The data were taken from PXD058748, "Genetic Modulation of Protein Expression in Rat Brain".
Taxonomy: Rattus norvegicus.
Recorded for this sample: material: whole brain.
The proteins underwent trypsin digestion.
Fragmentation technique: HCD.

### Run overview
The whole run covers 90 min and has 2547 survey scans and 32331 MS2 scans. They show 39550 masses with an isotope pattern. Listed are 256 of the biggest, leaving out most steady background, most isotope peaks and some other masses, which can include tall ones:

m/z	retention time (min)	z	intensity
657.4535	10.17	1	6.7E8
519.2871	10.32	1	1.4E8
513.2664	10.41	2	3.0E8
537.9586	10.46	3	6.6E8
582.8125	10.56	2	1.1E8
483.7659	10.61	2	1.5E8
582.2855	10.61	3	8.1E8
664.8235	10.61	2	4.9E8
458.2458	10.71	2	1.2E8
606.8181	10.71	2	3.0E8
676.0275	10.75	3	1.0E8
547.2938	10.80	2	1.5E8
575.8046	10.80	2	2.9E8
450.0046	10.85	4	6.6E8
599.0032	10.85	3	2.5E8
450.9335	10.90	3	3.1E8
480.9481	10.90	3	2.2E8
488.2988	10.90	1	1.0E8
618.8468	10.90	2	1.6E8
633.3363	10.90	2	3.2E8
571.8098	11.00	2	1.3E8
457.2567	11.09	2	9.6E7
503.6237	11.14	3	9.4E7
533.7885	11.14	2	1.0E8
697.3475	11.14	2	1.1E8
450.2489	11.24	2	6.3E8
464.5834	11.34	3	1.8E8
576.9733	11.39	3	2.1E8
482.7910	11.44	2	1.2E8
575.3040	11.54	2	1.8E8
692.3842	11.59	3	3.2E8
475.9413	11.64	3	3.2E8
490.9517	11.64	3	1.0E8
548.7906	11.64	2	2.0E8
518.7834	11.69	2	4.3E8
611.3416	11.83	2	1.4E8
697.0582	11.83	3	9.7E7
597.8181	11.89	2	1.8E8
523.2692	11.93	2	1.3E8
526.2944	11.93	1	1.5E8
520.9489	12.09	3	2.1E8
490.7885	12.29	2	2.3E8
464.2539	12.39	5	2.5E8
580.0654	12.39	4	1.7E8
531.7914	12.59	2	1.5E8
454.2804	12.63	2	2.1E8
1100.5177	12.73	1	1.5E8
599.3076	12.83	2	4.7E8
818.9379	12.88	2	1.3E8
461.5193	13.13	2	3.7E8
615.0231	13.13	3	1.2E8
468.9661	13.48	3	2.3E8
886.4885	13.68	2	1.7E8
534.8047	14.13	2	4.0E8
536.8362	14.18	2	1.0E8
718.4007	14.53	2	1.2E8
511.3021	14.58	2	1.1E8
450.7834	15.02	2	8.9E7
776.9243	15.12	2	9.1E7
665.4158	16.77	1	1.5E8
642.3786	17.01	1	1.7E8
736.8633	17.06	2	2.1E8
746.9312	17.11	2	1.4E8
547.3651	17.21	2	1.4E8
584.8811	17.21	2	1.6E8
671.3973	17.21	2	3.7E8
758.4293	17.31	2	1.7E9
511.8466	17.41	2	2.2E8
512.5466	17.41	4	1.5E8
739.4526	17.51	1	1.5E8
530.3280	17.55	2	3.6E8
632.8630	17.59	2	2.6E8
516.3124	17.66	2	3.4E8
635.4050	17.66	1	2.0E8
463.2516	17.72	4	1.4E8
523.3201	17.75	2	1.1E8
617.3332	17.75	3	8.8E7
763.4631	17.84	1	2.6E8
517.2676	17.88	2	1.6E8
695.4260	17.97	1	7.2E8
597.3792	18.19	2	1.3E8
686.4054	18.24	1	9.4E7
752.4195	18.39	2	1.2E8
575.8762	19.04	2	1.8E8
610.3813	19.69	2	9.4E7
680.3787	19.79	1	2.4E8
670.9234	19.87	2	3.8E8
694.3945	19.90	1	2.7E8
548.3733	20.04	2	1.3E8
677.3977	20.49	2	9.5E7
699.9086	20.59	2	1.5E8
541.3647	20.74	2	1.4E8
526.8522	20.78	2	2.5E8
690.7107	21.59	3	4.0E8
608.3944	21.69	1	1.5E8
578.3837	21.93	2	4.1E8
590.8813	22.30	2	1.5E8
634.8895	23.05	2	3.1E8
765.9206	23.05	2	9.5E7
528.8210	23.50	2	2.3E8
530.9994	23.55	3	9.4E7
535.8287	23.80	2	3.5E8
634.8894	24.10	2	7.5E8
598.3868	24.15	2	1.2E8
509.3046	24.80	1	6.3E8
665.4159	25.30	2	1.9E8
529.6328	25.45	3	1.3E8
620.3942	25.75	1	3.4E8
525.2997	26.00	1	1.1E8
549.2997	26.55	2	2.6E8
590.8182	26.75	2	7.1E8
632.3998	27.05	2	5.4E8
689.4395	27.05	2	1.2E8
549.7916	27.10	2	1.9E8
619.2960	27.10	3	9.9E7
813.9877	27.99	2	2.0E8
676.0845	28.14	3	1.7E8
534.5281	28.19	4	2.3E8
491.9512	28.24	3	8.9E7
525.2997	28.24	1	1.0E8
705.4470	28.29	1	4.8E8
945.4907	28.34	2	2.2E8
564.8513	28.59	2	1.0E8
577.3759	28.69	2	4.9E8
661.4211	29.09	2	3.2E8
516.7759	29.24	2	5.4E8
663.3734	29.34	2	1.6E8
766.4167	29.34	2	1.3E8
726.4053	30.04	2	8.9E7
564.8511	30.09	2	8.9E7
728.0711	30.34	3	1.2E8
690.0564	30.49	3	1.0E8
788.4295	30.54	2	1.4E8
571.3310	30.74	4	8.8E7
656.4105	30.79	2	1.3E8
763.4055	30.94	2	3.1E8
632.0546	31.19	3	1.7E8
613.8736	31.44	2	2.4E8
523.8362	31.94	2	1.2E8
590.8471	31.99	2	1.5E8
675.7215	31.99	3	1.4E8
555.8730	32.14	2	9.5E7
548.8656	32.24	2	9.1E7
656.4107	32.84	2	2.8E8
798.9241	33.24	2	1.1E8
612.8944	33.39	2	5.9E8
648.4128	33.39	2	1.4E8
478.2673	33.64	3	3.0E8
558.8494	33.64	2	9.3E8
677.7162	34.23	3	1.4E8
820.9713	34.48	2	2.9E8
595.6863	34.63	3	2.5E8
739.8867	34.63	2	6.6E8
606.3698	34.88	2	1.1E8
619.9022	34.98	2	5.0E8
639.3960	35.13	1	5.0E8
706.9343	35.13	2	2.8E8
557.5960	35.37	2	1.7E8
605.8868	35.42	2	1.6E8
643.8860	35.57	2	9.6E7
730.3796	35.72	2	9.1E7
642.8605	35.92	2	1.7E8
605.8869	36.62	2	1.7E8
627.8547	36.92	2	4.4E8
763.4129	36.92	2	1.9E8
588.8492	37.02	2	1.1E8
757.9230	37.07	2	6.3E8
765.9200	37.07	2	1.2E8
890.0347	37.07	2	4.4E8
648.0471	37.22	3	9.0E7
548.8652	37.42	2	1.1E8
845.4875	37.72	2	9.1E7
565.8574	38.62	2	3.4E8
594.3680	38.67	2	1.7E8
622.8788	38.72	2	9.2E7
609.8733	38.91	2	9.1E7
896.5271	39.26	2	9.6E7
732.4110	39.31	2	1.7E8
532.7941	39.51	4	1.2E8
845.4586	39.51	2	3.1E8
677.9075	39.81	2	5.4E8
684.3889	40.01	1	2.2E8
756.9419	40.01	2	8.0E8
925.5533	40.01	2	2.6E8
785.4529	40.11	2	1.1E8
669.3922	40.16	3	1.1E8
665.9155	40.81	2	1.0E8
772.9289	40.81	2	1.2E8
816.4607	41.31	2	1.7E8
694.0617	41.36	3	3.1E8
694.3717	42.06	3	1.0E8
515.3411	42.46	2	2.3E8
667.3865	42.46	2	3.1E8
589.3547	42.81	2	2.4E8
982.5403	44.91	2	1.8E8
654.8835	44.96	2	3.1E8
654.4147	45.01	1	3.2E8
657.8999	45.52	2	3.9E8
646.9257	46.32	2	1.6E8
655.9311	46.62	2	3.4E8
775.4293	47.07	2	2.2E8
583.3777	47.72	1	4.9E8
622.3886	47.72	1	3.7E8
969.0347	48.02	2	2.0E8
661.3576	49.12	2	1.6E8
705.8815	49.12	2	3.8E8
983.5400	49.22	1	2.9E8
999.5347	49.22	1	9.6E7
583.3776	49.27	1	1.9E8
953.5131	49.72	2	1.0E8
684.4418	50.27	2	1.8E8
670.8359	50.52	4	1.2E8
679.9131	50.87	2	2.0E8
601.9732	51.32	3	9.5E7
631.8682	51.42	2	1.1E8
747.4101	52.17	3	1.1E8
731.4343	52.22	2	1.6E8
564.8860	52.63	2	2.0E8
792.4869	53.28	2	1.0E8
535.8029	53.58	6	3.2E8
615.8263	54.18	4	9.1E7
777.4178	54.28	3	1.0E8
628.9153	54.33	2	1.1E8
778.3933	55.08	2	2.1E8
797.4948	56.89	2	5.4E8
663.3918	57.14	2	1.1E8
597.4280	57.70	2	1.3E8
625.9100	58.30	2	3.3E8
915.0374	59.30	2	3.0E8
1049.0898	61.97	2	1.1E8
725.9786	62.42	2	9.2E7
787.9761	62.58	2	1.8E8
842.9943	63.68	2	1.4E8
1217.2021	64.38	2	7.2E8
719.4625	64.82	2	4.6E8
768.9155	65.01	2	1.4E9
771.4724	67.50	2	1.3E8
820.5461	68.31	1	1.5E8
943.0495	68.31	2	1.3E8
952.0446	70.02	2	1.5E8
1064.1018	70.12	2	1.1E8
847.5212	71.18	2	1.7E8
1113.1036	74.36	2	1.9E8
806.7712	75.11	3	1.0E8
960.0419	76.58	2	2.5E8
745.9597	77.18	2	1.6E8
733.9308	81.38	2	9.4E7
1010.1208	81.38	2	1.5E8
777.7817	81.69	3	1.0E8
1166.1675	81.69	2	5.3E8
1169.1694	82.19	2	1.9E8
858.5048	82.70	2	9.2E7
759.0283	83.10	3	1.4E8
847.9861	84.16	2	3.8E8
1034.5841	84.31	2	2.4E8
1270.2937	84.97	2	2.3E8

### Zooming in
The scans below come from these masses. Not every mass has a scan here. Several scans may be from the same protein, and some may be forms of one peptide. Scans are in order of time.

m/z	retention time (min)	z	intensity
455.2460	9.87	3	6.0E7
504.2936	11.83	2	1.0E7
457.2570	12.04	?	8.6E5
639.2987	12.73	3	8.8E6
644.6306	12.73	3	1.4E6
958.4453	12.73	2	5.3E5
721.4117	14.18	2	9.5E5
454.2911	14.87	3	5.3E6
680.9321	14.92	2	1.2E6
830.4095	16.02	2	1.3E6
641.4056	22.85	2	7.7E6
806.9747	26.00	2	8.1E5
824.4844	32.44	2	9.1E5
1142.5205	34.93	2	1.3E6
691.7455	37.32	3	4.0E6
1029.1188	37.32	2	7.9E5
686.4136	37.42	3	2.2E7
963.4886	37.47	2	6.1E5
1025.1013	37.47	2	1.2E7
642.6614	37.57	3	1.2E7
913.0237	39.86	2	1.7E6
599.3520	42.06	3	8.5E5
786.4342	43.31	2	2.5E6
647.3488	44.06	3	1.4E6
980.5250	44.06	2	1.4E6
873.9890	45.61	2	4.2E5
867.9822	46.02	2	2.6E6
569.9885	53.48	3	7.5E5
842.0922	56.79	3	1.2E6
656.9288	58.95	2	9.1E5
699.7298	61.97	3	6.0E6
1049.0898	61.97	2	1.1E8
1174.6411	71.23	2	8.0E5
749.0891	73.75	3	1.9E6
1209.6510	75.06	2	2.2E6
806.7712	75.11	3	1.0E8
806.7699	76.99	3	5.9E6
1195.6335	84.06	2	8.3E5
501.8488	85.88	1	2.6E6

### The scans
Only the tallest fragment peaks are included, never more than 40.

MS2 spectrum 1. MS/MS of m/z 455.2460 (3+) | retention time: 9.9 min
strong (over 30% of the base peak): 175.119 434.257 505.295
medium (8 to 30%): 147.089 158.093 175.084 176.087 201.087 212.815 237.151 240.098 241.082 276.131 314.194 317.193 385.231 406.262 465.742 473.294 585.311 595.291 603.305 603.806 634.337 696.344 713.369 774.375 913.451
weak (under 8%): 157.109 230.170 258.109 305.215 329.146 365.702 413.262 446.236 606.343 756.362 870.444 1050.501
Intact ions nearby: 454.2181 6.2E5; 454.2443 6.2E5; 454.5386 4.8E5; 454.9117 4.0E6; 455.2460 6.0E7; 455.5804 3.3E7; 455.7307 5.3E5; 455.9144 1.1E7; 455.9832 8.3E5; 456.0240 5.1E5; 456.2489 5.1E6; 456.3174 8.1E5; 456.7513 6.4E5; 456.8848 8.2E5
Annotation: 175.12 (y1 +R), 473.29 (y4 +AAR), 237.15 (y4 2+), 365.70 (y6 2+ +QE), 465.74 (y8 2+ +AE), 434.26 (b1 +(+304.21)-E), 505.30 (b2 +A), 634.34 (b3 +E), 157.11 (y1-H2O), 158.09 (y1-NH3), 314.19 (y2-NH3), 385.23 (y3-NH3), 585.31 (y5-NH3), 713.37 (y6-NH3), 913.45 (y8-NH3), 406.26 (a1), 606.34 (a3), 201.09 (internal AE), 240.10 (internal EQ-H2O), 258.11 (internal EQ), 329.15 (internal AEQ), 305.22 (intact tag)
Candidate sequences:
* (+304.21)-EAEQEAARR [99%]

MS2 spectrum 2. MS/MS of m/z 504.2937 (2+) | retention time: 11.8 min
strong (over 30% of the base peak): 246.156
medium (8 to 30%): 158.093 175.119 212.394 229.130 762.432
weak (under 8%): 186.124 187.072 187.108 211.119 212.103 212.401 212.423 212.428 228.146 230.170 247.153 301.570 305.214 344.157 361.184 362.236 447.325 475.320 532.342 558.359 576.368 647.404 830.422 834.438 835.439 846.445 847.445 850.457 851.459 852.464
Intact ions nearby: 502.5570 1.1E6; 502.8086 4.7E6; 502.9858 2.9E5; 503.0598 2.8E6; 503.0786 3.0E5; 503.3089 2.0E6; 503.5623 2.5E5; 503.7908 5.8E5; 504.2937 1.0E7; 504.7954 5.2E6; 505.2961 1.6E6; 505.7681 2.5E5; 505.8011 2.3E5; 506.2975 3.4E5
Annotation: 175.12 (y1 +R), 246.16 (y2 +A), 361.18 (y3 +D), 362.24 (b1 +(+304.21)-G), 475.32 (b2 +L), 576.37 (b3 +T), 647.40 (b4 +A), 762.43 (b5 +D), 158.09 (y1-NH3), 228.15 (y2-H2O), 229.13 (y2-NH3), 344.16 (y3-NH3), 558.36 (b3-H2O), 447.33 (a2), 187.07 (internal AD), 305.21 (intact tag)
Candidate sequences:
* (+304.21)-GLTADAR [99%]

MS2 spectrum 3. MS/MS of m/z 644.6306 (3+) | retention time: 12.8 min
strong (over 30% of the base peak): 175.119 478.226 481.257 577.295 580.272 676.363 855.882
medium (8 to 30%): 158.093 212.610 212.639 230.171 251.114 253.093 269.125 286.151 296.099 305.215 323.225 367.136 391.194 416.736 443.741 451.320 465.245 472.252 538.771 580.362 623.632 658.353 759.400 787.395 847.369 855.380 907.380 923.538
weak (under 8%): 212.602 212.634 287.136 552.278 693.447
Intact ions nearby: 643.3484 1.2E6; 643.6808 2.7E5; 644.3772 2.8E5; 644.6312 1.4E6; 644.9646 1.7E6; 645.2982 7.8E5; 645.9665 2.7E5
Annotation: 175.12 (y1 +R), 391.19 (y3 +SE), 478.23 (y4 +S), 577.30 (y5 +V), 676.36 (y6 +V), 416.74 (y7 2+ +R), 481.26 (y8 2+ +E), 538.77 (y9 2+ +D), 465.25 (b1 +(+304.21)-C(+57.02)), 580.27 (b2 +D), 158.09 (y1-NH3), 286.15 (y2-H2O), 287.14 (y2-NH3), 658.35 (y6-H2O), 472.25 (y8-H2O 2+), 907.38 (b5-CH4SO), 552.28 (a2), 305.22 (intact tag)
Candidate sequences:
* (+304.21)-C(+57.02)DM(+15.99)EDERVVSSER [99%]

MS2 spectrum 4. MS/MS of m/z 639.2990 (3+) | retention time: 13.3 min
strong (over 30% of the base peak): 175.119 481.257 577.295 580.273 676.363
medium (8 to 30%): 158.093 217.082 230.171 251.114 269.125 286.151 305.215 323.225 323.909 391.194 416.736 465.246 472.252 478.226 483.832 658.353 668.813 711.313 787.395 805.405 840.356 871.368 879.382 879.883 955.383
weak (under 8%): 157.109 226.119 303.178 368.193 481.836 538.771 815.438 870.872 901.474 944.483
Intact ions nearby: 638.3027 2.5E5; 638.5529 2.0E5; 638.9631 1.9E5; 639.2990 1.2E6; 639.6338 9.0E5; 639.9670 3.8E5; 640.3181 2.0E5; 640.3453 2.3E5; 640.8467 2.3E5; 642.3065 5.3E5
Compared with scan 3, this peptide measures about 15.99 Da lighter. Shared peaks include that scan's y1, y3, y4, y5, y6, y7 2+, y8 2+ and y9 2+.
Annotation: 175.12 (y1 +R), 391.19 (y3 +SE), 478.23 (y4 +S), 577.30 (y5 +V), 676.36 (y6 +V), 416.74 (y7 2+ +R), 481.26 (y8 2+ +E), 538.77 (y9 2+ +D), 668.81 (y11 2+ +ME), 465.25 (b1 +(+304.21)-C(+57.02)), 580.27 (b2 +D), 711.31 (b3 +M), 840.36 (b4 +E), 955.38 (b5 +D), 157.11 (y1-H2O), 158.09 (y1-NH3), 286.15 (y2-H2O), 658.35 (y6-H2O), 815.44 (y7-NH3), 944.48 (y8-NH3), 472.25 (y8-H2O 2+), 217.08 (internal SE), 305.22 (intact tag)
Candidate sequences:
* (+304.21)-C(+57.02)DMEDERVVSSER [99%]

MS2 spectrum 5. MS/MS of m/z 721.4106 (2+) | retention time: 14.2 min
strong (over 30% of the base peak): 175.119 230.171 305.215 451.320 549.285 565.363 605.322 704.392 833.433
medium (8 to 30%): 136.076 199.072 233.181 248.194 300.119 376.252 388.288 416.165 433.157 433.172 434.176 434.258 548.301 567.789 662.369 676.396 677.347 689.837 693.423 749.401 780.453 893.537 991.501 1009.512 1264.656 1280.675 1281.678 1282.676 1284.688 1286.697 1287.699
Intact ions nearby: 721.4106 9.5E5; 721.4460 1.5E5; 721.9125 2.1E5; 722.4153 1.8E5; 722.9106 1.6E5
Annotation: 451.32 (y1 +K(+304.21)), 565.36 (y2 +N), 693.42 (y3 +Q), 780.45 (y4 +S), 893.54 (y5 +I), 434.26 (b1 +(+304.21)-E), 549.29 (b2 +D), 662.37 (b3 +I), 749.40 (b4 +S), 991.50 (b6 +QN), 676.40 (y3-NH3), 305.22 (intact tag)
Candidate sequences:
* (+304.21)-EDISQNK(+304.21) [99%]

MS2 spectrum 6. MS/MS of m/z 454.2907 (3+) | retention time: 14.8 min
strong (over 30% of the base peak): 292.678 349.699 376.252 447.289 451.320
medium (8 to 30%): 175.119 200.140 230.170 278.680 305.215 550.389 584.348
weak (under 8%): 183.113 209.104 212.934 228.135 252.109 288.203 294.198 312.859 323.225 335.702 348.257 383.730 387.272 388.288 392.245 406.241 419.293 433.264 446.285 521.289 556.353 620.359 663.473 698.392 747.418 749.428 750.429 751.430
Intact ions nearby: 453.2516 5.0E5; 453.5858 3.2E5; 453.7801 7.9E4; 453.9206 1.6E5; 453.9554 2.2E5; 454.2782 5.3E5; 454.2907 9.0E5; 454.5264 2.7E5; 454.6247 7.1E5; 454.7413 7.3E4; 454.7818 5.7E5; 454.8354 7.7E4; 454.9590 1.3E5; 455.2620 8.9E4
Annotation: 451.32 (y1 +K(+304.21)), 550.39 (y2 +V), 663.47 (y3 +L), 376.25 (b1 +(+304.21)-A), 447.29 (b2 +A), 584.35 (b3 +H), 292.68 (b3 2+), 698.39 (b4 +N), 349.70 (b4 2+), 406.24 (b5 2+ +L), 348.26 (a1), 419.29 (a2), 556.35 (a3), 200.14 (internal NL-CO), 209.10 (internal AH), 228.14 (internal NL), 252.11 (internal HN), 305.22 (intact tag)
Candidate sequences:
* (+304.21)-AAHNLVK(+304.21) [99%]

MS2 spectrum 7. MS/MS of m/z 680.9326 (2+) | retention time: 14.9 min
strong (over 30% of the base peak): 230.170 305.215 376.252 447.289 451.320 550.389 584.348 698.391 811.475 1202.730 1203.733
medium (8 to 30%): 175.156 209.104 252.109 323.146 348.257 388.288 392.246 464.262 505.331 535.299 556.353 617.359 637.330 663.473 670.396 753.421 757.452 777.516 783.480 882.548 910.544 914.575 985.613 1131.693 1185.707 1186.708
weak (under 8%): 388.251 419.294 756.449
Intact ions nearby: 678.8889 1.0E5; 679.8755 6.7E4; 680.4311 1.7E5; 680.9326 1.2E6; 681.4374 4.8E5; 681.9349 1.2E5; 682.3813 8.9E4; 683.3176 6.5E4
Same neutral mass as scan 6, at another charge and at about the same time. Shared peaks include that scan's b1, b2, b3, b4, y1, y2 and y3.
Annotation: 451.32 (y1 +K(+304.21)), 550.39 (y2 +V), 663.47 (y3 +L), 777.52 (y4 +N), 914.58 (y5 +H), 985.61 (y6 +A), 376.25 (b1 +(+304.21)-A), 447.29 (b2 +A), 584.35 (b3 +H), 698.39 (b4 +N), 811.48 (b5 +L), 910.54 (b6 +V), 348.26 (a1), 419.29 (a2), 556.35 (a3), 670.40 (a4), 783.48 (a5), 882.55 (a6), 209.10 (internal AH), 252.11 (internal HN), 323.15 (internal AHN), 464.26 (internal HNLV), 305.22 (intact tag)
Candidate sequences:
* (+304.21)-AAHNLVK(+304.21) [99%]

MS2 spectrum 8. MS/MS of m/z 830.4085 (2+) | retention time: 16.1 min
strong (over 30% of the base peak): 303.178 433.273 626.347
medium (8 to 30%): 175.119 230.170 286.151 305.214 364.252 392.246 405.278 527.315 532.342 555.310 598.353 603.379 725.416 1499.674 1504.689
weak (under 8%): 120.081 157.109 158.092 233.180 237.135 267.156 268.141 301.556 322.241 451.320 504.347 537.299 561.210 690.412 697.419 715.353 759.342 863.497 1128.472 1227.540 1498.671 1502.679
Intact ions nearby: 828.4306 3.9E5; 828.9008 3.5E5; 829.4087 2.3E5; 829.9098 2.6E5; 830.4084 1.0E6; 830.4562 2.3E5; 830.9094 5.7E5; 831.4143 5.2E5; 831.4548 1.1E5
Annotation: 175.12 (y1 +R), 303.18 (y2 +Q), 1128.47 (y10), 1227.54 (y11 +V), 433.27 (b1 +(+304.21)-Q), 532.34 (b2 +V), 603.38 (b3 +A), 690.41 (b4 +S), 157.11 (y1-H2O), 158.09 (y1-NH3), 286.15 (y2-NH3), 561.21 (y4-NH3), 405.28 (a1), 504.35 (a2), 120.08 (imm F), 305.21 (intact tag)
Candidate sequences:
* (+304.21)-QVASSTGFC(+57.02)DQR [99%]

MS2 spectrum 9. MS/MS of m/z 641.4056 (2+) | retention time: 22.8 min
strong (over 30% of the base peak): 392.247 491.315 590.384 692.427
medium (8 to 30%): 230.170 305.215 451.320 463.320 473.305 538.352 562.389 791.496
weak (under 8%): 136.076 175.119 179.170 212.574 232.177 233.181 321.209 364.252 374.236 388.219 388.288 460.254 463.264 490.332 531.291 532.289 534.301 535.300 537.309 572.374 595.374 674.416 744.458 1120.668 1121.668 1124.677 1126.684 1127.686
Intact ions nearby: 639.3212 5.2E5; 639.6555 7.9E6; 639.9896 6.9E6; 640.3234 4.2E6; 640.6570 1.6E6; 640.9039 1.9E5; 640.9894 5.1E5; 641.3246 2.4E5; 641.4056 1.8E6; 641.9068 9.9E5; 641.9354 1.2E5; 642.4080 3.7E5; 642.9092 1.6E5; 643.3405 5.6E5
Annotation: 451.32 (y1 +K(+304.21)), 538.35 (y2 +S), 595.37 (y3 +G), 692.43 (y4 +P), 791.50 (y5 +V), 392.25 (b1 +(+304.21)-S), 491.32 (b2 +V), 590.38 (b3 +V), 744.46 (b5 +PG), 674.42 (y4-H2O), 473.31 (b2-H2O), 572.37 (b3-H2O), 364.25 (a1), 463.32 (a2), 562.39 (a3), 305.22 (intact tag)
Candidate sequences:
* (+304.21)-SVVPGSK(+304.21) [99%]

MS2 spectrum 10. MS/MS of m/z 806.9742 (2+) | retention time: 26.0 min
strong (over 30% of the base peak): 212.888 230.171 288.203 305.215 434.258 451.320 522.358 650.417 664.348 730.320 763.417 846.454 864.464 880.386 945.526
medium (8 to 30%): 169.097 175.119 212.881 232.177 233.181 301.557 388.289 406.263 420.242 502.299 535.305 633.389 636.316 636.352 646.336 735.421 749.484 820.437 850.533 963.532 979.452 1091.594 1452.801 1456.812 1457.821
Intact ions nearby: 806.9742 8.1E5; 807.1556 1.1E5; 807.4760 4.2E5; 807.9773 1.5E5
Annotation: 451.32 (y1 +K(+304.21)), 522.36 (y2 +A), 650.42 (y3 +Q), 749.48 (y4 +V), 850.53 (y5 +T), 434.26 (b1 +(+304.21)-E), 535.31 (b2 +T), 664.35 (b3 +E), 763.42 (b4 +V), 864.46 (b5 +T), 963.53 (b6 +V), 1091.59 (b7 +Q), 633.39 (y3-NH3), 646.34 (b3-H2O), 846.45 (b5-H2O), 945.53 (b6-H2O), 406.26 (a1), 636.35 (a3), 735.42 (a4), 305.22 (intact tag)
Candidate sequences:
* (+304.21)-ETEVTVQAK(+304.21) [99%]

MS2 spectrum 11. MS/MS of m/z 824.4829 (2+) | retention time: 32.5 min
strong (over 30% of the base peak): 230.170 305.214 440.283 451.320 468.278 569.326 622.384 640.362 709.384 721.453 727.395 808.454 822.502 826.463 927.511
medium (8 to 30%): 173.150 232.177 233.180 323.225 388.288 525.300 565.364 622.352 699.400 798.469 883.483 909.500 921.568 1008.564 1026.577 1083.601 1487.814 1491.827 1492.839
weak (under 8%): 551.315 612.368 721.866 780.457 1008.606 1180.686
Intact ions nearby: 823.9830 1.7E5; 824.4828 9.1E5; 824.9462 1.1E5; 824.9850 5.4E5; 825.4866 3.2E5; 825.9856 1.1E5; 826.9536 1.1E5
Annotation: 451.32 (y1 +K(+304.21)), 565.36 (y2 +N), 622.38 (y3 +G), 721.45 (y4 +V), 822.50 (y5 +T), 921.57 (y6 +V), 1008.61 (y7 +S), 1180.69 (y9 +TA), 468.28 (b1 +(+304.21)-Y), 569.33 (b2 +T), 640.36 (b3 +A), 727.40 (b4 +S), 826.46 (b5 +V), 927.51 (b6 +T), 1026.58 (b7 +V), 1083.60 (b8 +G), 551.32 (b2-H2O), 622.35 (b3-H2O), 709.38 (b4-H2O), 808.45 (b5-H2O), 909.50 (b6-H2O), 1008.56 (b7-H2O), 440.28 (a1), 612.37 (a3), 699.40 (a4), 798.47 (a5), 305.21 (intact tag)
Candidate sequences:
* (+304.21)-YTASVTVGNK(+304.21) [99%]

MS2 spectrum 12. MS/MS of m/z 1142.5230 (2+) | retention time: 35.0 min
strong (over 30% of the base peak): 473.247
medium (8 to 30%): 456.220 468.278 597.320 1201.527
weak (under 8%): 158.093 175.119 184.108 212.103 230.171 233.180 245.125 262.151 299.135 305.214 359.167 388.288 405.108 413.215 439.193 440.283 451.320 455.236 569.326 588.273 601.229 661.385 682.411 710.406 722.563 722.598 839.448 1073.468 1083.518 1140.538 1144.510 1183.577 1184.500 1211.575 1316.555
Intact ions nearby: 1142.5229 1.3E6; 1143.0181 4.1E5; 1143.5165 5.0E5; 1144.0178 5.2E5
Annotation: 175.12 (y1 +R), 262.15 (y2 +S), 473.25 (y4 +PN), 588.27 (y5 +D), 1073.47 (y9), 1144.51 (y10 +A), 1201.53 (y11 +G), 1316.56 (y12 +D), 468.28 (b1 +(+304.21)-Y), 597.32 (b2 +E), 710.41 (b3 +L), 839.45 (b4 +E), 1083.52 (b6 +ED), 1140.54 (b7 +G), 1211.58 (b8 +A), 158.09 (y1-NH3), 245.13 (y2-NH3), 359.17 (y3-NH3), 455.24 (y4-H2O), 456.22 (y4-NH3), 1184.50 (y11-NH3), 440.28 (a1), 569.33 (a2), 682.41 (a3), 1183.58 (a8), 184.11 (internal PN-CO), 212.10 (internal PN), 299.14 (internal PNS), 405.11 (internal C(+57.02)ED), 601.23 (internal PVC(+57.02)ED), 305.21 (intact tag)
Candidate sequences:
* (+304.21)-YELEEDGAPVC(+57.02)EDPNSR [99%]

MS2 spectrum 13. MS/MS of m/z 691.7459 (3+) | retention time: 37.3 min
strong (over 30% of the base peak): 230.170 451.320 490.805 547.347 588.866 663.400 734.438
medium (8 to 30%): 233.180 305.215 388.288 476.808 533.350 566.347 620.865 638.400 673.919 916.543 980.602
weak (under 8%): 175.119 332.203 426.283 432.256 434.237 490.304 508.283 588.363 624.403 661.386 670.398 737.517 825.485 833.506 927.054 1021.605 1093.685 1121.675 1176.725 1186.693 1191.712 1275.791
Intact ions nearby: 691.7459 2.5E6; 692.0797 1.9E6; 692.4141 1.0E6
Annotation: 451.32 (y1 +K(+304.21)), 566.35 (y2 +D), 663.40 (y3 +P), 332.20 (y3 2+), 734.44 (y4 +A), 833.51 (y5 +V), 737.52 (b1 +(+304.21)-K(+304.21)), 426.28 (b2 2+ +N), 980.60 (b3 +E), 490.81 (b3 2+), 1093.69 (b4 +I), 547.35 (b4 2+), 620.87 (b5 2+ +M(+15.99)), 670.40 (b6 2+ +V), 916.54 (y6-CH4SO), 1176.73 (b5-CH4SO), 1275.79 (b6-CH4SO), 305.22 (intact tag)
Candidate sequences:
* (+304.21)-K(+304.21)NEIM(+15.99)VAPDK(+304.21) [99%]

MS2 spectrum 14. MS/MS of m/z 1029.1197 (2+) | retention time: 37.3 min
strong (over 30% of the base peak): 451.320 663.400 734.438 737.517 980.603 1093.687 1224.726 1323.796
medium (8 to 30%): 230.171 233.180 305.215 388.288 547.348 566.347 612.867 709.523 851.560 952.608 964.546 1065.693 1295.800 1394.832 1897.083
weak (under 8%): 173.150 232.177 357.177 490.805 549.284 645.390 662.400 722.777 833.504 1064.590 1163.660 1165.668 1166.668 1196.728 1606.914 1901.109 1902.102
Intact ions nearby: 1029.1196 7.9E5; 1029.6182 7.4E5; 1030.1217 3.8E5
Relative to scan 13, the neutral mass is about 15.99 Da lighter. The peaks in common include that scan's b1, b3, b4, y1, y2, y3, y4 and y5. Shifted by that mass, divided by the ion's charge: scan 13's b5 2+ to 612.87, b6 2+ to 662.40.
Annotation: 451.32 (y1 +K(+304.21)), 566.35 (y2 +D), 663.40 (y3 +P), 734.44 (y4 +A), 833.50 (y5 +V), 964.55 (y6 +M), 737.52 (b1 +(+304.21)-K(+304.21)), 851.56 (b2 +N), 980.60 (b3 +E), 1093.69 (b4 +I), 1224.73 (b5 +M), 612.87 (b5 2+), 1323.80 (b6 +V), 662.40 (b6 2+), 1394.83 (b7 +A), 1606.91 (b9 +PD), 645.39 (y3-H2O), 709.52 (a1), 952.61 (a3), 1065.69 (a4), 1196.73 (a5), 1295.80 (a6), 357.18 (internal NEI), 305.22 (intact tag)
Candidate sequences:
* (+304.21)-K(+304.21)NEIMVAPDK(+304.21) [99%]

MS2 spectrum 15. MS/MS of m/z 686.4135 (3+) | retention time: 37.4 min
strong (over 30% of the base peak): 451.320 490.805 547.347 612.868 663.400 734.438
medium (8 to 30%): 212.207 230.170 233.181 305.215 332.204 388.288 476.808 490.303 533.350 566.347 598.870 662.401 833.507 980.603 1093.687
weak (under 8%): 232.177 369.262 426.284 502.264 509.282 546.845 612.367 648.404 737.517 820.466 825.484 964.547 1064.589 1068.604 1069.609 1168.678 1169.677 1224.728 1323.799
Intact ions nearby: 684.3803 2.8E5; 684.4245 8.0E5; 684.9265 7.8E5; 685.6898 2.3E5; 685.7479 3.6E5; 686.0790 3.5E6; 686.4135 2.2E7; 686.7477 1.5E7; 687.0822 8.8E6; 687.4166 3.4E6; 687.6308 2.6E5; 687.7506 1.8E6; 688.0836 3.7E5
The same neutral mass as scan 14, at another charge and at about the same time. Shared peaks include scan 14's b6, b6 2+, y1, y2, y3, y4, y5 and y6.
Annotation: 451.32 (y1 +K(+304.21)), 566.35 (y2 +D), 663.40 (y3 +P), 332.20 (y3 2+), 734.44 (y4 +A), 833.51 (y5 +V), 964.55 (y6 +M), 737.52 (b1 +(+304.21)-K(+304.21)), 369.26 (b1 2+), 426.28 (b2 2+ +N), 980.60 (b3 +E), 490.81 (b3 2+), 1093.69 (b4 +I), 547.35 (b4 2+), 1224.73 (b5 +M), 612.87 (b5 2+), 1323.80 (b6 +V), 662.40 (b6 2+), 305.22 (intact tag)
Candidate sequences:
* (+304.21)-K(+304.21)NEIMVAPDK(+304.21) [99%]

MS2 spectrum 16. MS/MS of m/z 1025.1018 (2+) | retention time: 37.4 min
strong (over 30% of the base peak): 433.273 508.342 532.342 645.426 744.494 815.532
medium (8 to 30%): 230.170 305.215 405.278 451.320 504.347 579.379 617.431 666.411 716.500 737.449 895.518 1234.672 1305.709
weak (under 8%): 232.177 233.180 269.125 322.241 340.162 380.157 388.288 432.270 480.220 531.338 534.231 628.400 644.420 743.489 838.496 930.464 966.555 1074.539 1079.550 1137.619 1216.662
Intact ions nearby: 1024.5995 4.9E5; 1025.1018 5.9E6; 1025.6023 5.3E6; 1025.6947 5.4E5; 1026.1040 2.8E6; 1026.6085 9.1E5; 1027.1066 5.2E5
Annotation: 451.32 (y1 +K(+304.21)), 508.34 (y2 +G), 579.38 (y3 +A), 666.41 (y4 +S), 737.45 (y5 +A), 838.50 (y6 +T), 895.52 (y7 +G), 966.56 (y8 +A), 1137.62 (y10 +GN), 1234.67 (y11 +P), 1305.71 (y12 +A), 433.27 (b1 +(+304.21)-Q), 532.34 (b2 +V), 645.43 (b3 +L), 744.49 (b4 +V), 815.53 (b5 +A), 1216.66 (y11-H2O), 628.40 (b3-NH3), 405.28 (a1), 504.35 (a2), 617.43 (a3), 716.50 (a4), 269.13 (internal PGN), 340.16 (internal APGN), 305.22 (intact tag)
Candidate sequences:
* (+304.21)-QVLVAPGNAGTASAGK(+304.21) [99%]

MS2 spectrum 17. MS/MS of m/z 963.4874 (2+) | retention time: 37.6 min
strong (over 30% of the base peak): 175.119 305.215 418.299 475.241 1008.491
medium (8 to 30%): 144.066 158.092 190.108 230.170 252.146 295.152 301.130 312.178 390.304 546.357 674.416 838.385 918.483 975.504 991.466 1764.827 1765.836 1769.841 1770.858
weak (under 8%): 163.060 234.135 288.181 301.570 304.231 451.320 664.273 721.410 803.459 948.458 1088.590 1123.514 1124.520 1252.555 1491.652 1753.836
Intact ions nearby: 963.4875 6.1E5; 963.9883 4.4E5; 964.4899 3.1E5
Annotation: 175.12 (y1 +R), 312.18 (y2 +H), 475.24 (y3 +Y), 838.39 (y6 +SFE), 1008.49 (y8 +GI), 1123.51 (y9 +D), 1252.56 (y10 +E), 418.30 (b1 +(+304.21)-L), 546.36 (b2 +Q), 674.42 (b3 +Q), 803.46 (b4 +E), 918.48 (b5 +D), 975.50 (b6 +G), 1088.59 (b7 +I), 158.09 (y1-NH3), 295.15 (y2-NH3), 991.47 (y8-NH3), 1491.65 (y12-NH3), 390.30 (a1), 301.13 (internal YH), 305.22 (intact tag), 1124.52 (y9 isotope)
Candidate sequences:
* (+304.21)-LQQEDGISFEYHR [99%]

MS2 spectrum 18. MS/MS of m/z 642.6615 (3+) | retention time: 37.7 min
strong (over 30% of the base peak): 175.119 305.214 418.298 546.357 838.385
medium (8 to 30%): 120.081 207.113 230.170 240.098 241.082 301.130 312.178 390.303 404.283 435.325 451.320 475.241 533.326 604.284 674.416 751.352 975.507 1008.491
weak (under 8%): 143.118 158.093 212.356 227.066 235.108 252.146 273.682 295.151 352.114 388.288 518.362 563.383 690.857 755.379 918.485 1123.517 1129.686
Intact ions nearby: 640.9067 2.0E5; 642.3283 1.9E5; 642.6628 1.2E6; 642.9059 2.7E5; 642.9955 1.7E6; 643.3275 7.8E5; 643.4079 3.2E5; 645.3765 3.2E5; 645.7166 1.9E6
The same neutral mass as scan 17, in a different charge state and at about the same time. The peaks in common include scan 17's b5, b6, y1, y2, y3, y6, y8 and y9.
Annotation: 175.12 (y1 +R), 312.18 (y2 +H), 475.24 (y3 +Y), 604.28 (y4 +E), 751.35 (y5 +F), 838.39 (y6 +S), 1008.49 (y8 +GI), 1123.52 (y9 +D), 418.30 (b1 +(+304.21)-L), 546.36 (b2 +Q), 674.42 (b3 +Q), 918.49 (b5 +ED), 975.51 (b6 +G), 158.09 (y1-NH3), 295.15 (y2-NH3), 390.30 (a1), 518.36 (a2), 207.11 (internal SF-CO), 235.11 (internal SF), 301.13 (internal YH), 120.08 (imm F), 305.21 (intact tag)
Candidate sequences:
* (+304.21)-LQQEDGISFEYHR [99%]

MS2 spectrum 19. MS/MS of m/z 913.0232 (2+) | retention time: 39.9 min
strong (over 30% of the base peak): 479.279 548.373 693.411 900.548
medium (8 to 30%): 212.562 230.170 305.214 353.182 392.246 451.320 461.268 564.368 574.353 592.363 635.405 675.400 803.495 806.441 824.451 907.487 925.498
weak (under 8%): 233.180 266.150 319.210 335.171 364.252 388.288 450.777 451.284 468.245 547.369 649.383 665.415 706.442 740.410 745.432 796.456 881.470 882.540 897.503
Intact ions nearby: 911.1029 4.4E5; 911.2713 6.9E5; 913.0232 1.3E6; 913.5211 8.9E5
Annotation: 451.32 (y1 +K(+304.21)), 548.37 (y2 +P), 635.41 (y3 +S), 706.44 (y4 +A), 803.50 (y5 +P), 900.55 (y6 +P), 450.78 (y6 2+), 392.25 (b1 +(+304.21)-S), 479.28 (b2 +S), 592.36 (b3 +I), 693.41 (b4 +T), 824.45 (b5 +M), 925.50 (b6 +T), 882.54 (y6-H2O), 461.27 (b2-H2O), 574.35 (b3-H2O), 675.40 (b4-H2O), 806.44 (b5-H2O), 907.49 (b6-H2O), 364.25 (a1), 451.28 (a2), 564.37 (a3), 665.42 (a4), 796.46 (a5), 897.50 (a6), 266.15 (internal PPA), 353.18 (internal PPAS), 305.21 (intact tag)
Candidate sequences:
* (+304.21)-SSITMTPPASPK(+304.21) [99%]

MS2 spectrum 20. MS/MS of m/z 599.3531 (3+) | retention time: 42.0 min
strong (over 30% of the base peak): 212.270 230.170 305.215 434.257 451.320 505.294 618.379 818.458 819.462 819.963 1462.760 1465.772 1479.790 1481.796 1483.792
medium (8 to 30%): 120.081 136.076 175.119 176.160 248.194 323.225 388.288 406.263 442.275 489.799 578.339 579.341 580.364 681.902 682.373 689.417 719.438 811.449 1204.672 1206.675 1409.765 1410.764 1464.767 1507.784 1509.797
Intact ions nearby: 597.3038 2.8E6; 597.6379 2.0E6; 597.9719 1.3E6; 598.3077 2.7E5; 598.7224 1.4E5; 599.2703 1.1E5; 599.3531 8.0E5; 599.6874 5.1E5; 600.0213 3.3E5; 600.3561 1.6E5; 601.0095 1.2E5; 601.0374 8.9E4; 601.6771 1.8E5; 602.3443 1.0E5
Annotation: 451.32 (y1 +K(+304.21)), 580.36 (y2 +E), 489.80 (y5 2+ +LER), 681.90 (y9 2+), 434.26 (b1 +(+304.21)-E), 505.29 (b2 +A), 618.38 (b3 +I), 689.42 (b4 +A), 818.46 (b5 +E), 719.44 (y3-NH3), 406.26 (a1), 305.22 (intact tag)
Candidate sequences:
* (+304.21)-EAIAELEREK(+304.21) [99%]

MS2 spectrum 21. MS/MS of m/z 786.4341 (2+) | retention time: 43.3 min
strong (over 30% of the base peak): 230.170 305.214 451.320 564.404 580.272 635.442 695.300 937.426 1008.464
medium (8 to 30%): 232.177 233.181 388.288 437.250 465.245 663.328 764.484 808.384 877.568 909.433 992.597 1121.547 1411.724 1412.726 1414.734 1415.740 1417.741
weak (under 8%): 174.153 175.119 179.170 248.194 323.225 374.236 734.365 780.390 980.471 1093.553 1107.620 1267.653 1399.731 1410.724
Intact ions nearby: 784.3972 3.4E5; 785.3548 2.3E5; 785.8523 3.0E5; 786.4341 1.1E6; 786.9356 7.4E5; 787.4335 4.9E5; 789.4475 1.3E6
Annotation: 451.32 (y1 +K(+304.21)), 564.40 (y2 +L), 635.44 (y3 +A), 764.48 (y4 +E), 877.57 (y5 +L), 992.60 (y6 +D), 1107.62 (y7 +D), 465.25 (b1 +(+304.21)-C(+57.02)), 580.27 (b2 +D), 695.30 (b3 +D), 808.38 (b4 +L), 937.43 (b5 +E), 1008.46 (b6 +A), 1121.55 (b7 +L), 374.24 (y4-NH3 2+), 437.25 (a1), 780.39 (a4), 909.43 (a5), 980.47 (a6), 1093.55 (a7), 305.21 (intact tag)
Candidate sequences:
* (+304.21)-C(+57.02)DDLEALK(+304.21) [99%]

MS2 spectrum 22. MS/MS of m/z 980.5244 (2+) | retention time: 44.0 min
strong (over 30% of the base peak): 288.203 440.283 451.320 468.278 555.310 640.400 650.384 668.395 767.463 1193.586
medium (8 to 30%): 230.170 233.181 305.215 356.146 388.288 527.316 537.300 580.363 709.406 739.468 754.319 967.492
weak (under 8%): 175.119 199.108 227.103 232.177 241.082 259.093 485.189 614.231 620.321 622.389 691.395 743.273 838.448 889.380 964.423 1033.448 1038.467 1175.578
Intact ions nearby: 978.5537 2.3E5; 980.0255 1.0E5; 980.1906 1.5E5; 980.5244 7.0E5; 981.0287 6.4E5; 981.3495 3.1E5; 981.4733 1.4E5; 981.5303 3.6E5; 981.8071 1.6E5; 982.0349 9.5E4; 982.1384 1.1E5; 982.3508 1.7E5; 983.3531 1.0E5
Annotation: 451.32 (y1 +K(+304.21)), 580.36 (y2 +E), 709.41 (y3 +E), 838.45 (y4 +E), 967.49 (y5 +E), 1193.59 (y7 +PE), 468.28 (b1 +(+304.21)-Y), 555.31 (b2 +S), 668.40 (b3 +L), 767.46 (b4 +V), 691.40 (y3-H2O), 1175.58 (y7-H2O), 537.30 (b2-H2O), 650.38 (b3-H2O), 440.28 (a1), 527.32 (a2), 640.40 (a3), 739.47 (a4), 199.11 (internal PE-CO), 227.10 (internal PE), 241.08 (internal EE-H2O), 259.09 (internal EE), 356.15 (internal PEE), 485.19 (internal PEEE), 614.23 (internal PEEEE), 743.27 (internal PEEEEE), 305.22 (intact tag)
Candidate sequences:
* (+304.21)-YSLVPEEEEEK(+304.21) [99%]

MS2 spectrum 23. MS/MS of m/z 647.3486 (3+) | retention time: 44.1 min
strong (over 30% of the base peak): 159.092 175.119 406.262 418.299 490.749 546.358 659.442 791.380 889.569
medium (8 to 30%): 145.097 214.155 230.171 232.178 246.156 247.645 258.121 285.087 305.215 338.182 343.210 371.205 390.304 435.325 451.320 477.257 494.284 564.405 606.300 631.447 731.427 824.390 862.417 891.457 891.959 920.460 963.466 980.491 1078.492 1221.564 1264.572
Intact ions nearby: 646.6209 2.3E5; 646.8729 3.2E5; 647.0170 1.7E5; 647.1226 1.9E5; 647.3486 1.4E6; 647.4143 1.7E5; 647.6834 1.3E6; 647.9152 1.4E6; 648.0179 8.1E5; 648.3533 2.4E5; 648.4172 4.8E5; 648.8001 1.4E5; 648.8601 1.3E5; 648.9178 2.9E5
Annotation: 175.12 (y1 +R), 338.18 (y2 +Y), 494.28 (y3 +R), 247.65 (y3 2+), 980.49 (y8), 490.75 (y8 2+), 418.30 (b1 +(+304.21)-L), 546.36 (b2 +Q), 659.44 (b3 +I), 477.26 (y3-NH3), 606.30 (y4-NH3), 791.38 (y6-NH3), 862.42 (y7-NH3), 963.47 (y8-NH3), 1078.49 (y9-NH3), 1264.57 (y10-NH3), 390.30 (a1), 631.45 (a3), 159.09 (imm W), 305.22 (intact tag)
Candidate sequences:
* (+304.21)-LQIWDTAGQERYR [65%]
* (+304.21)-LQLWDTAGQERYR [35%]

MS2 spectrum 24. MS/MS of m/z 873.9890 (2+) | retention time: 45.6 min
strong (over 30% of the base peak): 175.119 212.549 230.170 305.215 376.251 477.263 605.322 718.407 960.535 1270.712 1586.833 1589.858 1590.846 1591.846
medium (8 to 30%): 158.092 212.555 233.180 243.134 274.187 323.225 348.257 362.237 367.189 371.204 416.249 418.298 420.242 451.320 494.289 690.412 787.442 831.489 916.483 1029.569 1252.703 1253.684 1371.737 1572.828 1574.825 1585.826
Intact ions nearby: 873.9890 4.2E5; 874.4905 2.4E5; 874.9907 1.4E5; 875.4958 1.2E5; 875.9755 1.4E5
Annotation: 175.12 (y1 +R), 274.19 (y2 +V), 787.44 (y7), 916.48 (y8 +E), 1029.57 (y9 +L), 1270.71 (y11 +QI), 362.24 (b1 +(+304.21)-G), 477.26 (b2 +D), 605.32 (b3 +Q), 718.41 (b4 +I), 831.49 (b5 +L), 960.54 (b6 +E), 158.09 (y1-NH3), 371.20 (y3-NH3), 1252.70 (y11-H2O), 1253.68 (y11-NH3), 690.41 (a4), 243.13 (internal LE), 305.22 (intact tag)
Candidate sequences:
* (+304.21)-GDQILEVNSVNVR [99%]

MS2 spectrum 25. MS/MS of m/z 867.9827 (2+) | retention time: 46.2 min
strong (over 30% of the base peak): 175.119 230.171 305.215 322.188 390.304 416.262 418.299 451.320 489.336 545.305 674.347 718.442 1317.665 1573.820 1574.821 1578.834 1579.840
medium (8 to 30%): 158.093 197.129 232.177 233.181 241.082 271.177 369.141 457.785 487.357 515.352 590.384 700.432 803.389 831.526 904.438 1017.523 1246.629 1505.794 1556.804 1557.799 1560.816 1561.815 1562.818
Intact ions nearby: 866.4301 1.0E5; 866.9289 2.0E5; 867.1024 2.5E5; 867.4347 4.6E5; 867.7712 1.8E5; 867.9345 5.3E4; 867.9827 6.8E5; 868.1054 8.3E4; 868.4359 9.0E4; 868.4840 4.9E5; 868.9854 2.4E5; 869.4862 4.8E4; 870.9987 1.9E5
Annotation: 175.12 (y1 +R), 416.26 (y3 +QI), 545.31 (y4 +E), 674.35 (y5 +E), 803.39 (y6 +E), 904.44 (y7 +T), 1017.52 (y8 +L), 1246.63 (y10 +TQ), 1317.67 (y11 +A), 418.30 (b1 +(+304.21)-L), 489.34 (b2 +A), 590.38 (b3 +T), 718.44 (b4 +Q), 831.53 (b5 +L), 158.09 (y1-NH3), 271.18 (y2-NH3), 700.43 (b4-H2O), 390.30 (a1), 305.22 (intact tag)
Candidate sequences:
* (+304.21)-LATQLTEEEQIR [99%]

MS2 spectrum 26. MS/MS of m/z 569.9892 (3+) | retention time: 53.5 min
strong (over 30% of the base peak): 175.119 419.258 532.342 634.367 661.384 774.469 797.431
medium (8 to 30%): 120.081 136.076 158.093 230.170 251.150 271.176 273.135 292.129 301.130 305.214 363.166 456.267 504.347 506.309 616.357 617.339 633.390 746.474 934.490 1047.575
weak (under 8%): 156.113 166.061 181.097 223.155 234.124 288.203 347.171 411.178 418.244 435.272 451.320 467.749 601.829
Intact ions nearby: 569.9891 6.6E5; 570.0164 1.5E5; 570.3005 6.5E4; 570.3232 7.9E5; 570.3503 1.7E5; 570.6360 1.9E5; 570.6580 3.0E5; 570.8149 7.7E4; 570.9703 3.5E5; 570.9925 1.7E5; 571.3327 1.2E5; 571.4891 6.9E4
Annotation: 175.12 (y1 +R), 288.20 (y2 +L), 435.27 (y3 +F), 506.31 (y4 +A), 634.37 (y5 +Q), 797.43 (y6 +Y), 934.49 (y7 +H), 467.75 (y7 2+), 1047.58 (y8 +L), 419.26 (b1 +(+304.21)-N), 532.34 (b2 +L), 661.38 (b3 +E), 774.47 (b4 +L), 456.27 (b5 2+ +H), 601.83 (b7 2+ +YQ), 158.09 (y1-NH3), 271.18 (y2-NH3), 418.24 (y3-NH3), 617.34 (y5-NH3), 504.35 (a2), 633.39 (a3), 746.47 (a4), 223.16 (internal LH-CO), 251.15 (internal LH), 273.14 (internal HY-CO), 292.13 (internal YQ), 301.13 (internal HY), 347.17 (internal QAF), 363.17 (internal YQA), 120.08 (imm F), 136.08 (imm Y), 305.21 (intact tag)
Candidate sequences:
* (+304.21)-NLELHYQAFLR [99%]

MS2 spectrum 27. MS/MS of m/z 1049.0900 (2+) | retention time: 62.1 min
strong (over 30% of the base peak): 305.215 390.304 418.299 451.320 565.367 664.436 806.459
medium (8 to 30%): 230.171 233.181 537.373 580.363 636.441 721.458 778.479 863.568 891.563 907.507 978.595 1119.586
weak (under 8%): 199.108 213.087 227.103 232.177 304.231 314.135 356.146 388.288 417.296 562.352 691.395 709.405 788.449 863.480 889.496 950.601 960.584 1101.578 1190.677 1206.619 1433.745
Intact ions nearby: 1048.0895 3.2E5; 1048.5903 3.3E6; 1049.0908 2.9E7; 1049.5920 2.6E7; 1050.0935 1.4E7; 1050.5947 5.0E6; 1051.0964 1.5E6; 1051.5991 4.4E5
Annotation: 451.32 (y1 +K(+304.21)), 580.36 (y2 +E), 709.41 (y3 +E), 806.46 (y4 +P), 907.51 (y5 +T), 1119.59 (y7 +PD), 1206.62 (y8 +S), 1433.75 (y11 +GGL), 418.30 (b1 +(+304.21)-I), 565.37 (b2 +F), 664.44 (b3 +V), 721.46 (b4 +G), 778.48 (b5 +G), 891.56 (b6 +L), 978.60 (b7 +S), 1190.68 (b9 +PD), 562.35 (y2-H2O), 691.40 (y3-H2O), 788.45 (y4-H2O), 889.50 (y5-H2O), 1101.58 (y7-H2O), 960.58 (b7-H2O), 390.30 (a1), 537.37 (a2), 636.44 (a3), 863.57 (a6), 950.60 (a7), 199.11 (internal TP), 213.09 (internal PD), 227.10 (internal PE), 314.14 (internal PDT), 356.15 (internal PEE), 305.22 (intact tag)
Candidate sequences:
* (+304.21)-IFVGGLSPDTPEEK(+304.21) [99%]

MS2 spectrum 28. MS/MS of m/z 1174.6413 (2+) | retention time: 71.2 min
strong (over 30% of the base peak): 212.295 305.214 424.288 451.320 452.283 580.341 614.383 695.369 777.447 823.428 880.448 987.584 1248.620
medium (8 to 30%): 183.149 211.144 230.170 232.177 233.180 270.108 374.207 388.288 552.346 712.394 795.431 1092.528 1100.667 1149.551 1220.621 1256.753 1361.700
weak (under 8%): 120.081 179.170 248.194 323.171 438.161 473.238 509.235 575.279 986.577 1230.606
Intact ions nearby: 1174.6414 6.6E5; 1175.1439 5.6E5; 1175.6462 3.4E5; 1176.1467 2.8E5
Annotation: 451.32 (y1 +K(+304.21)), 614.38 (y2 +Y), 777.45 (y3 +Y), 987.58 (y5 +PL), 1100.67 (y6 +L), 1256.75 (y8 +GV), 452.28 (b1 +(+304.21)-F), 580.34 (b2 +Q), 695.37 (b3 +D), 823.43 (b4 +Q), 880.45 (b5 +G), 1092.53 (b7 +PD), 1149.55 (b8 +G), 1248.62 (b9 +V), 1361.70 (b10 +L), 1230.61 (b9-H2O), 424.29 (a1), 552.35 (a2), 795.43 (a4), 1220.62 (a9), 183.15 (internal LP-CO), 211.14 (internal LP), 270.11 (internal GPD), 374.21 (internal PLY), 120.08 (imm F), 305.21 (intact tag)
Candidate sequences:
* (+304.21)-FQDQGPDGVLPLYYK(+304.21) [99%]

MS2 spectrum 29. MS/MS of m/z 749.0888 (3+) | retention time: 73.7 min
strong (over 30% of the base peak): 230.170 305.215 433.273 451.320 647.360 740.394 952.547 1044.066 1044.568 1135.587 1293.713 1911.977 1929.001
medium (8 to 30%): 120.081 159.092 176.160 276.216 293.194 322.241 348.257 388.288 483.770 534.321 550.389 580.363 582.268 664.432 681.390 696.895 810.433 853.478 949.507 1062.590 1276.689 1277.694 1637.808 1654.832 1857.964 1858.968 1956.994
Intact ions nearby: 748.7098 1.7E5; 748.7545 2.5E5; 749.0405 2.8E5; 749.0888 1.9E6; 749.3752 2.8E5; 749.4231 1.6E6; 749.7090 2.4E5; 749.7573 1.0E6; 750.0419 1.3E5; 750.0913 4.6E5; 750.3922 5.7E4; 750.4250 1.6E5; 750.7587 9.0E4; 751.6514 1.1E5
Annotation: 451.32 (y1 +K(+304.21)), 580.36 (y2 +E), 740.39 (y3 +C(+57.02)), 853.48 (y4 +I), 952.55 (y5 +V), 433.27 (b1 +(+304.21)-Q), 534.32 (b2 +T), 681.39 (b3 +F), 810.43 (b4 +E), 483.77 (b5 2+ +R), 1293.71 (b8 +LVD), 647.36 (b8 2+), 696.90 (b9 2+ +V), 949.51 (b5-NH3), 1062.59 (b6-NH3), 1276.69 (b8-NH3), 120.08 (imm F), 305.22 (intact tag), 1277.69 (b8-NH3 isotope)
Candidate sequences:
* (+304.21)-QTFERLVDVIC(+57.02)EK(+304.21) [99%]

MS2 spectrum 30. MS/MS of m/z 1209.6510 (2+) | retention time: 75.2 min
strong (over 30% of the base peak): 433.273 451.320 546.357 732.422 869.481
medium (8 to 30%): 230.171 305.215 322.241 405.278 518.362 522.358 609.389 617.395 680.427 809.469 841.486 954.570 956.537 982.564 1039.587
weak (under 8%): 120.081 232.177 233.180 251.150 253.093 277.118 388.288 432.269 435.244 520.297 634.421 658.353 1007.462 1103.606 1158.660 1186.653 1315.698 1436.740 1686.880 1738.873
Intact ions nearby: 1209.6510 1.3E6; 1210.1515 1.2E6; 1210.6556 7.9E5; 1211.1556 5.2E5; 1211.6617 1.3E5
Annotation: 451.32 (y1 +K(+304.21)), 522.36 (y2 +A), 609.39 (y3 +S), 680.43 (y4 +A), 809.47 (y5 +E), 956.54 (y6 +F), 1103.61 (y7 +F), 1436.74 (y10 +GFE), 1686.88 (y12 +HL), 433.27 (b1 +(+304.21)-Q), 546.36 (b2 +L), 617.40 (b3 +A), 732.42 (b4 +D), 869.48 (b5 +H), 982.56 (b6 +L), 1039.59 (b7 +G), 1186.65 (b8 +F), 1315.70 (b9 +E), 658.35 (b9 2+), 1738.87 (b12 +FFE), 405.28 (a1), 518.36 (a2), 841.49 (a5), 954.57 (a6), 1158.66 (a8), 251.15 (internal HL), 253.09 (internal DH), 277.12 (internal FE), 120.08 (imm F), 305.22 (intact tag)
Candidate sequences:
* (+304.21)-QLADHLGFEFFEASAK(+304.21) [99%]

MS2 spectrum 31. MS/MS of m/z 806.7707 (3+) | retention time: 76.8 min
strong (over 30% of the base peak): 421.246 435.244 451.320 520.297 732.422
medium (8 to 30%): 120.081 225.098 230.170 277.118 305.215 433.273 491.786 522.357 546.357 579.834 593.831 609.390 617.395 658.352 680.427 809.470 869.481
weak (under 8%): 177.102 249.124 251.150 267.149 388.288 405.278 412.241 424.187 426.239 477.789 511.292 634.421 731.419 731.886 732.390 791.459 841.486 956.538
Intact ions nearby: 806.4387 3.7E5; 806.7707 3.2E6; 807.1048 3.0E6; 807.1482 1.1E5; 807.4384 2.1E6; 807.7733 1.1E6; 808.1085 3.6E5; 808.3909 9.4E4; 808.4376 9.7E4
The same neutral mass as scan 30, in a different charge state, but 2 min later. The peaks in common include scan 30's b5, b9 2+, y1, y2, y3, y4, y5 and y6.
Annotation: 451.32 (y1 +K(+304.21)), 522.36 (y2 +A), 609.39 (y3 +S), 680.43 (y4 +A), 809.47 (y5 +E), 956.54 (y6 +F), 433.27 (b1 +(+304.21)-Q), 546.36 (b2 +L), 617.40 (b3 +A), 732.42 (b4 +D), 869.48 (b5 +H), 435.24 (b5 2+), 491.79 (b6 2+ +L), 520.30 (b7 2+ +G), 593.83 (b8 2+ +F), 658.35 (b9 2+ +E), 731.89 (b10 2+ +F), 791.46 (y5-H2O), 426.24 (b5-H2O 2+), 511.29 (b7-H2O 2+), 405.28 (a1), 841.49 (a5), 249.12 (internal FE-CO), 251.15 (internal HL), 277.12 (internal FE), 424.19 (internal FEF), 120.08 (imm F), 305.22 (intact tag), 732.39 (b10 2+ isotope)
Candidate sequences:
* (+304.21)-QLADHLGFEFFEASAK(+304.21) [99%]

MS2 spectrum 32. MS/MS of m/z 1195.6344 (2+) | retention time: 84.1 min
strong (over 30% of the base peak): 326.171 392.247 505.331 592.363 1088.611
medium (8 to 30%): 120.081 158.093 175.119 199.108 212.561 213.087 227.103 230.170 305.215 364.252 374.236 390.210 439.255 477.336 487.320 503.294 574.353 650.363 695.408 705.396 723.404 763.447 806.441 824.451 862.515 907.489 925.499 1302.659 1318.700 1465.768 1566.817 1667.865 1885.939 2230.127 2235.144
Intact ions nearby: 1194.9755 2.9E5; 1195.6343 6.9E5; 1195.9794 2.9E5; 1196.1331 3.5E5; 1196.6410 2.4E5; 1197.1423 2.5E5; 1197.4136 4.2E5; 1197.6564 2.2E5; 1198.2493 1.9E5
Annotation: 175.12 (y1 +R), 390.21 (y3 +QS), 503.29 (y4 +L), 650.36 (y5 +F), 763.45 (y6 +L), 862.52 (y7 +V), 1088.61 (y9 +PE), 1318.70 (y11 +TE), 1465.77 (y12 +F), 1566.82 (y13 +T), 1667.87 (y14 +T), 1885.94 (y16 +SM), 392.25 (b1 +(+304.21)-S), 505.33 (b2 +I), 592.36 (b3 +S), 723.40 (b4 +M), 824.45 (b5 +T), 925.50 (b6 +T), 1302.66 (b9 +FTE), 158.09 (y1-NH3), 487.32 (b2-H2O), 574.35 (b3-H2O), 705.40 (b4-H2O), 806.44 (b5-H2O), 907.49 (b6-H2O), 364.25 (a1), 477.34 (a2), 695.41 (a4), 199.11 (internal EP-CO), 227.10 (internal EP), 326.17 (internal PEV), 439.26 (internal PEVL), 120.08 (imm F), 305.22 (intact tag)
Candidate sequences:
* (+304.21)-SISMTTFTEPEVLFLQSR [99%]

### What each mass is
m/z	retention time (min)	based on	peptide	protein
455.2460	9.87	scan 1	(+304.21)-EAEQEAARR	Plec
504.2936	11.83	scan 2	(+304.21)-GLTADAR	Psma1 (or a close relative)
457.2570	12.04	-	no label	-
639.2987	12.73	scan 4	(+304.21)-C(+57.02)DMEDERVVSSER	Rab3a
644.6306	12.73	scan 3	(+304.21)-C(+57.02)DM(+15.99)EDERVVSSER	Rab3a
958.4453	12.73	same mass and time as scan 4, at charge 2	(+304.21)-C(+57.02)DMEDERVVSSER	Rab3a
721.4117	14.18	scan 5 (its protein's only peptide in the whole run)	(+304.21)-EDISQNK(+304.21)	Osbpl8 (rests on one peptide)
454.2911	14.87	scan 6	(+304.21)-AAHNLVK(+304.21)	Pfkm
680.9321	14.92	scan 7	(+304.21)-AAHNLVK(+304.21)	Pfkm
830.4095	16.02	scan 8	(+304.21)-QVASSTGFC(+57.02)DQR	Dmd
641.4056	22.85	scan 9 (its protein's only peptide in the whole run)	(+304.21)-SVVPGSK(+304.21)	Nod2 (rests on one peptide)
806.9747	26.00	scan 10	(+304.21)-ETEVTVQAK(+304.21)	Dmd
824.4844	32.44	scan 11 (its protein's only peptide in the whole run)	(+304.21)-YTASVTVGNK(+304.21)	Rhof (rests on one peptide)
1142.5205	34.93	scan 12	(+304.21)-YELEEDGAPVC(+57.02)EDPNSR	Nrdc
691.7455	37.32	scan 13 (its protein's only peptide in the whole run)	(+304.21)-K(+304.21)NEIM(+15.99)VAPDK(+304.21)	Dynlrb1 (rests on one peptide)
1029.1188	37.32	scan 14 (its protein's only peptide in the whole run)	(+304.21)-K(+304.21)NEIMVAPDK(+304.21)	Dynlrb1 (rests on one peptide)
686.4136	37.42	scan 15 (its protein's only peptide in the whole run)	(+304.21)-K(+304.21)NEIMVAPDK(+304.21)	Dynlrb1 (rests on one peptide)
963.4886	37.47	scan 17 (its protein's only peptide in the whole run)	(+304.21)-LQQEDGISFEYHR	Cpe (rests on one peptide)
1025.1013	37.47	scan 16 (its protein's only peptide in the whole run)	(+304.21)-QVLVAPGNAGTASAGK(+304.21)	Gart (rests on one peptide)
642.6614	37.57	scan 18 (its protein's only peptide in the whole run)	(+304.21)-LQQEDGISFEYHR	Cpe (rests on one peptide)
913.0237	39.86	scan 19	(+304.21)-SSITMTPPASPK(+304.21)	Ank3
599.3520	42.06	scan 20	(+304.21)-EAIAELEREK(+304.21)	Plec
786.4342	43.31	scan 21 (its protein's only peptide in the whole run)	(+304.21)-C(+57.02)DDLEALK(+304.21)	Itgb1 (rests on one peptide)
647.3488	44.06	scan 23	(+304.21)-LQIWDTAGQERYR (I or L uncertain)	Rab3a (or a close relative)
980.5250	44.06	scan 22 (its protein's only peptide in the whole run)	(+304.21)-YSLVPEEEEEK(+304.21)	Zcchc17 (rests on one peptide)
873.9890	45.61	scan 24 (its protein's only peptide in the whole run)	(+304.21)-GDQILEVNSVNVR	Pdzd2 (rests on one peptide)
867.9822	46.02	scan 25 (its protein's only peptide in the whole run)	(+304.21)-LATQLTEEEQIR	Rnf11 (rests on one peptide)
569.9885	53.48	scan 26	(+304.21)-NLELHYQAFLR	Plec
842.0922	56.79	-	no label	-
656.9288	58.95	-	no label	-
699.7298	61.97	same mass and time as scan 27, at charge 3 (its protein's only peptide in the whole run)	(+304.21)-IFVGGLSPDTPEEK(+304.21)	Hnrnpd (rests on one peptide)
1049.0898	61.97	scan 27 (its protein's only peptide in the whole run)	(+304.21)-IFVGGLSPDTPEEK(+304.21)	Hnrnpd (rests on one peptide)
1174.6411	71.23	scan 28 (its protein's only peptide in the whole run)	(+304.21)-FQDQGPDGVLPLYYK(+304.21)	Hlcs (rests on one peptide)
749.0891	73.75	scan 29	(+304.21)-QTFERLVDVIC(+57.02)EK(+304.21)	Rab3a
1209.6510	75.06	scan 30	(+304.21)-QLADHLGFEFFEASAK(+304.21)	Rab3a
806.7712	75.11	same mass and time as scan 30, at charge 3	(+304.21)-QLADHLGFEFFEASAK(+304.21)	Rab3a
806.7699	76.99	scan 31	(+304.21)-QLADHLGFEFFEASAK(+304.21)	Rab3a
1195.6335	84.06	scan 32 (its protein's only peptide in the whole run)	(+304.21)-SISMTTFTEPEVLFLQSR	Agfg2 (rests on one peptide)
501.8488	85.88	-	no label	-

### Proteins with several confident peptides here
- Scans 1, 20 and 26: 3 peptides of Plectin (Plec, P30427). These scans cover residues 1068-1078, 2281-2289 and 2590-2599 of its 4687 residues.
- Scans 3, 4, 23, 29, 30 and 31: 4 peptides of Ras-related protein Rab-3A (Rab3a, P63012). These scans cover residues 73-85, 137-149, 152-167 and 174-186 of its 220 residues. 1 of the peptides could also come from a close relative.
- Scans 8 and 10: 2 peptides of Dystrophin (Dmd, P11530). These scans cover residues 2359-2367 and 3213-3224 of its 3677 residues.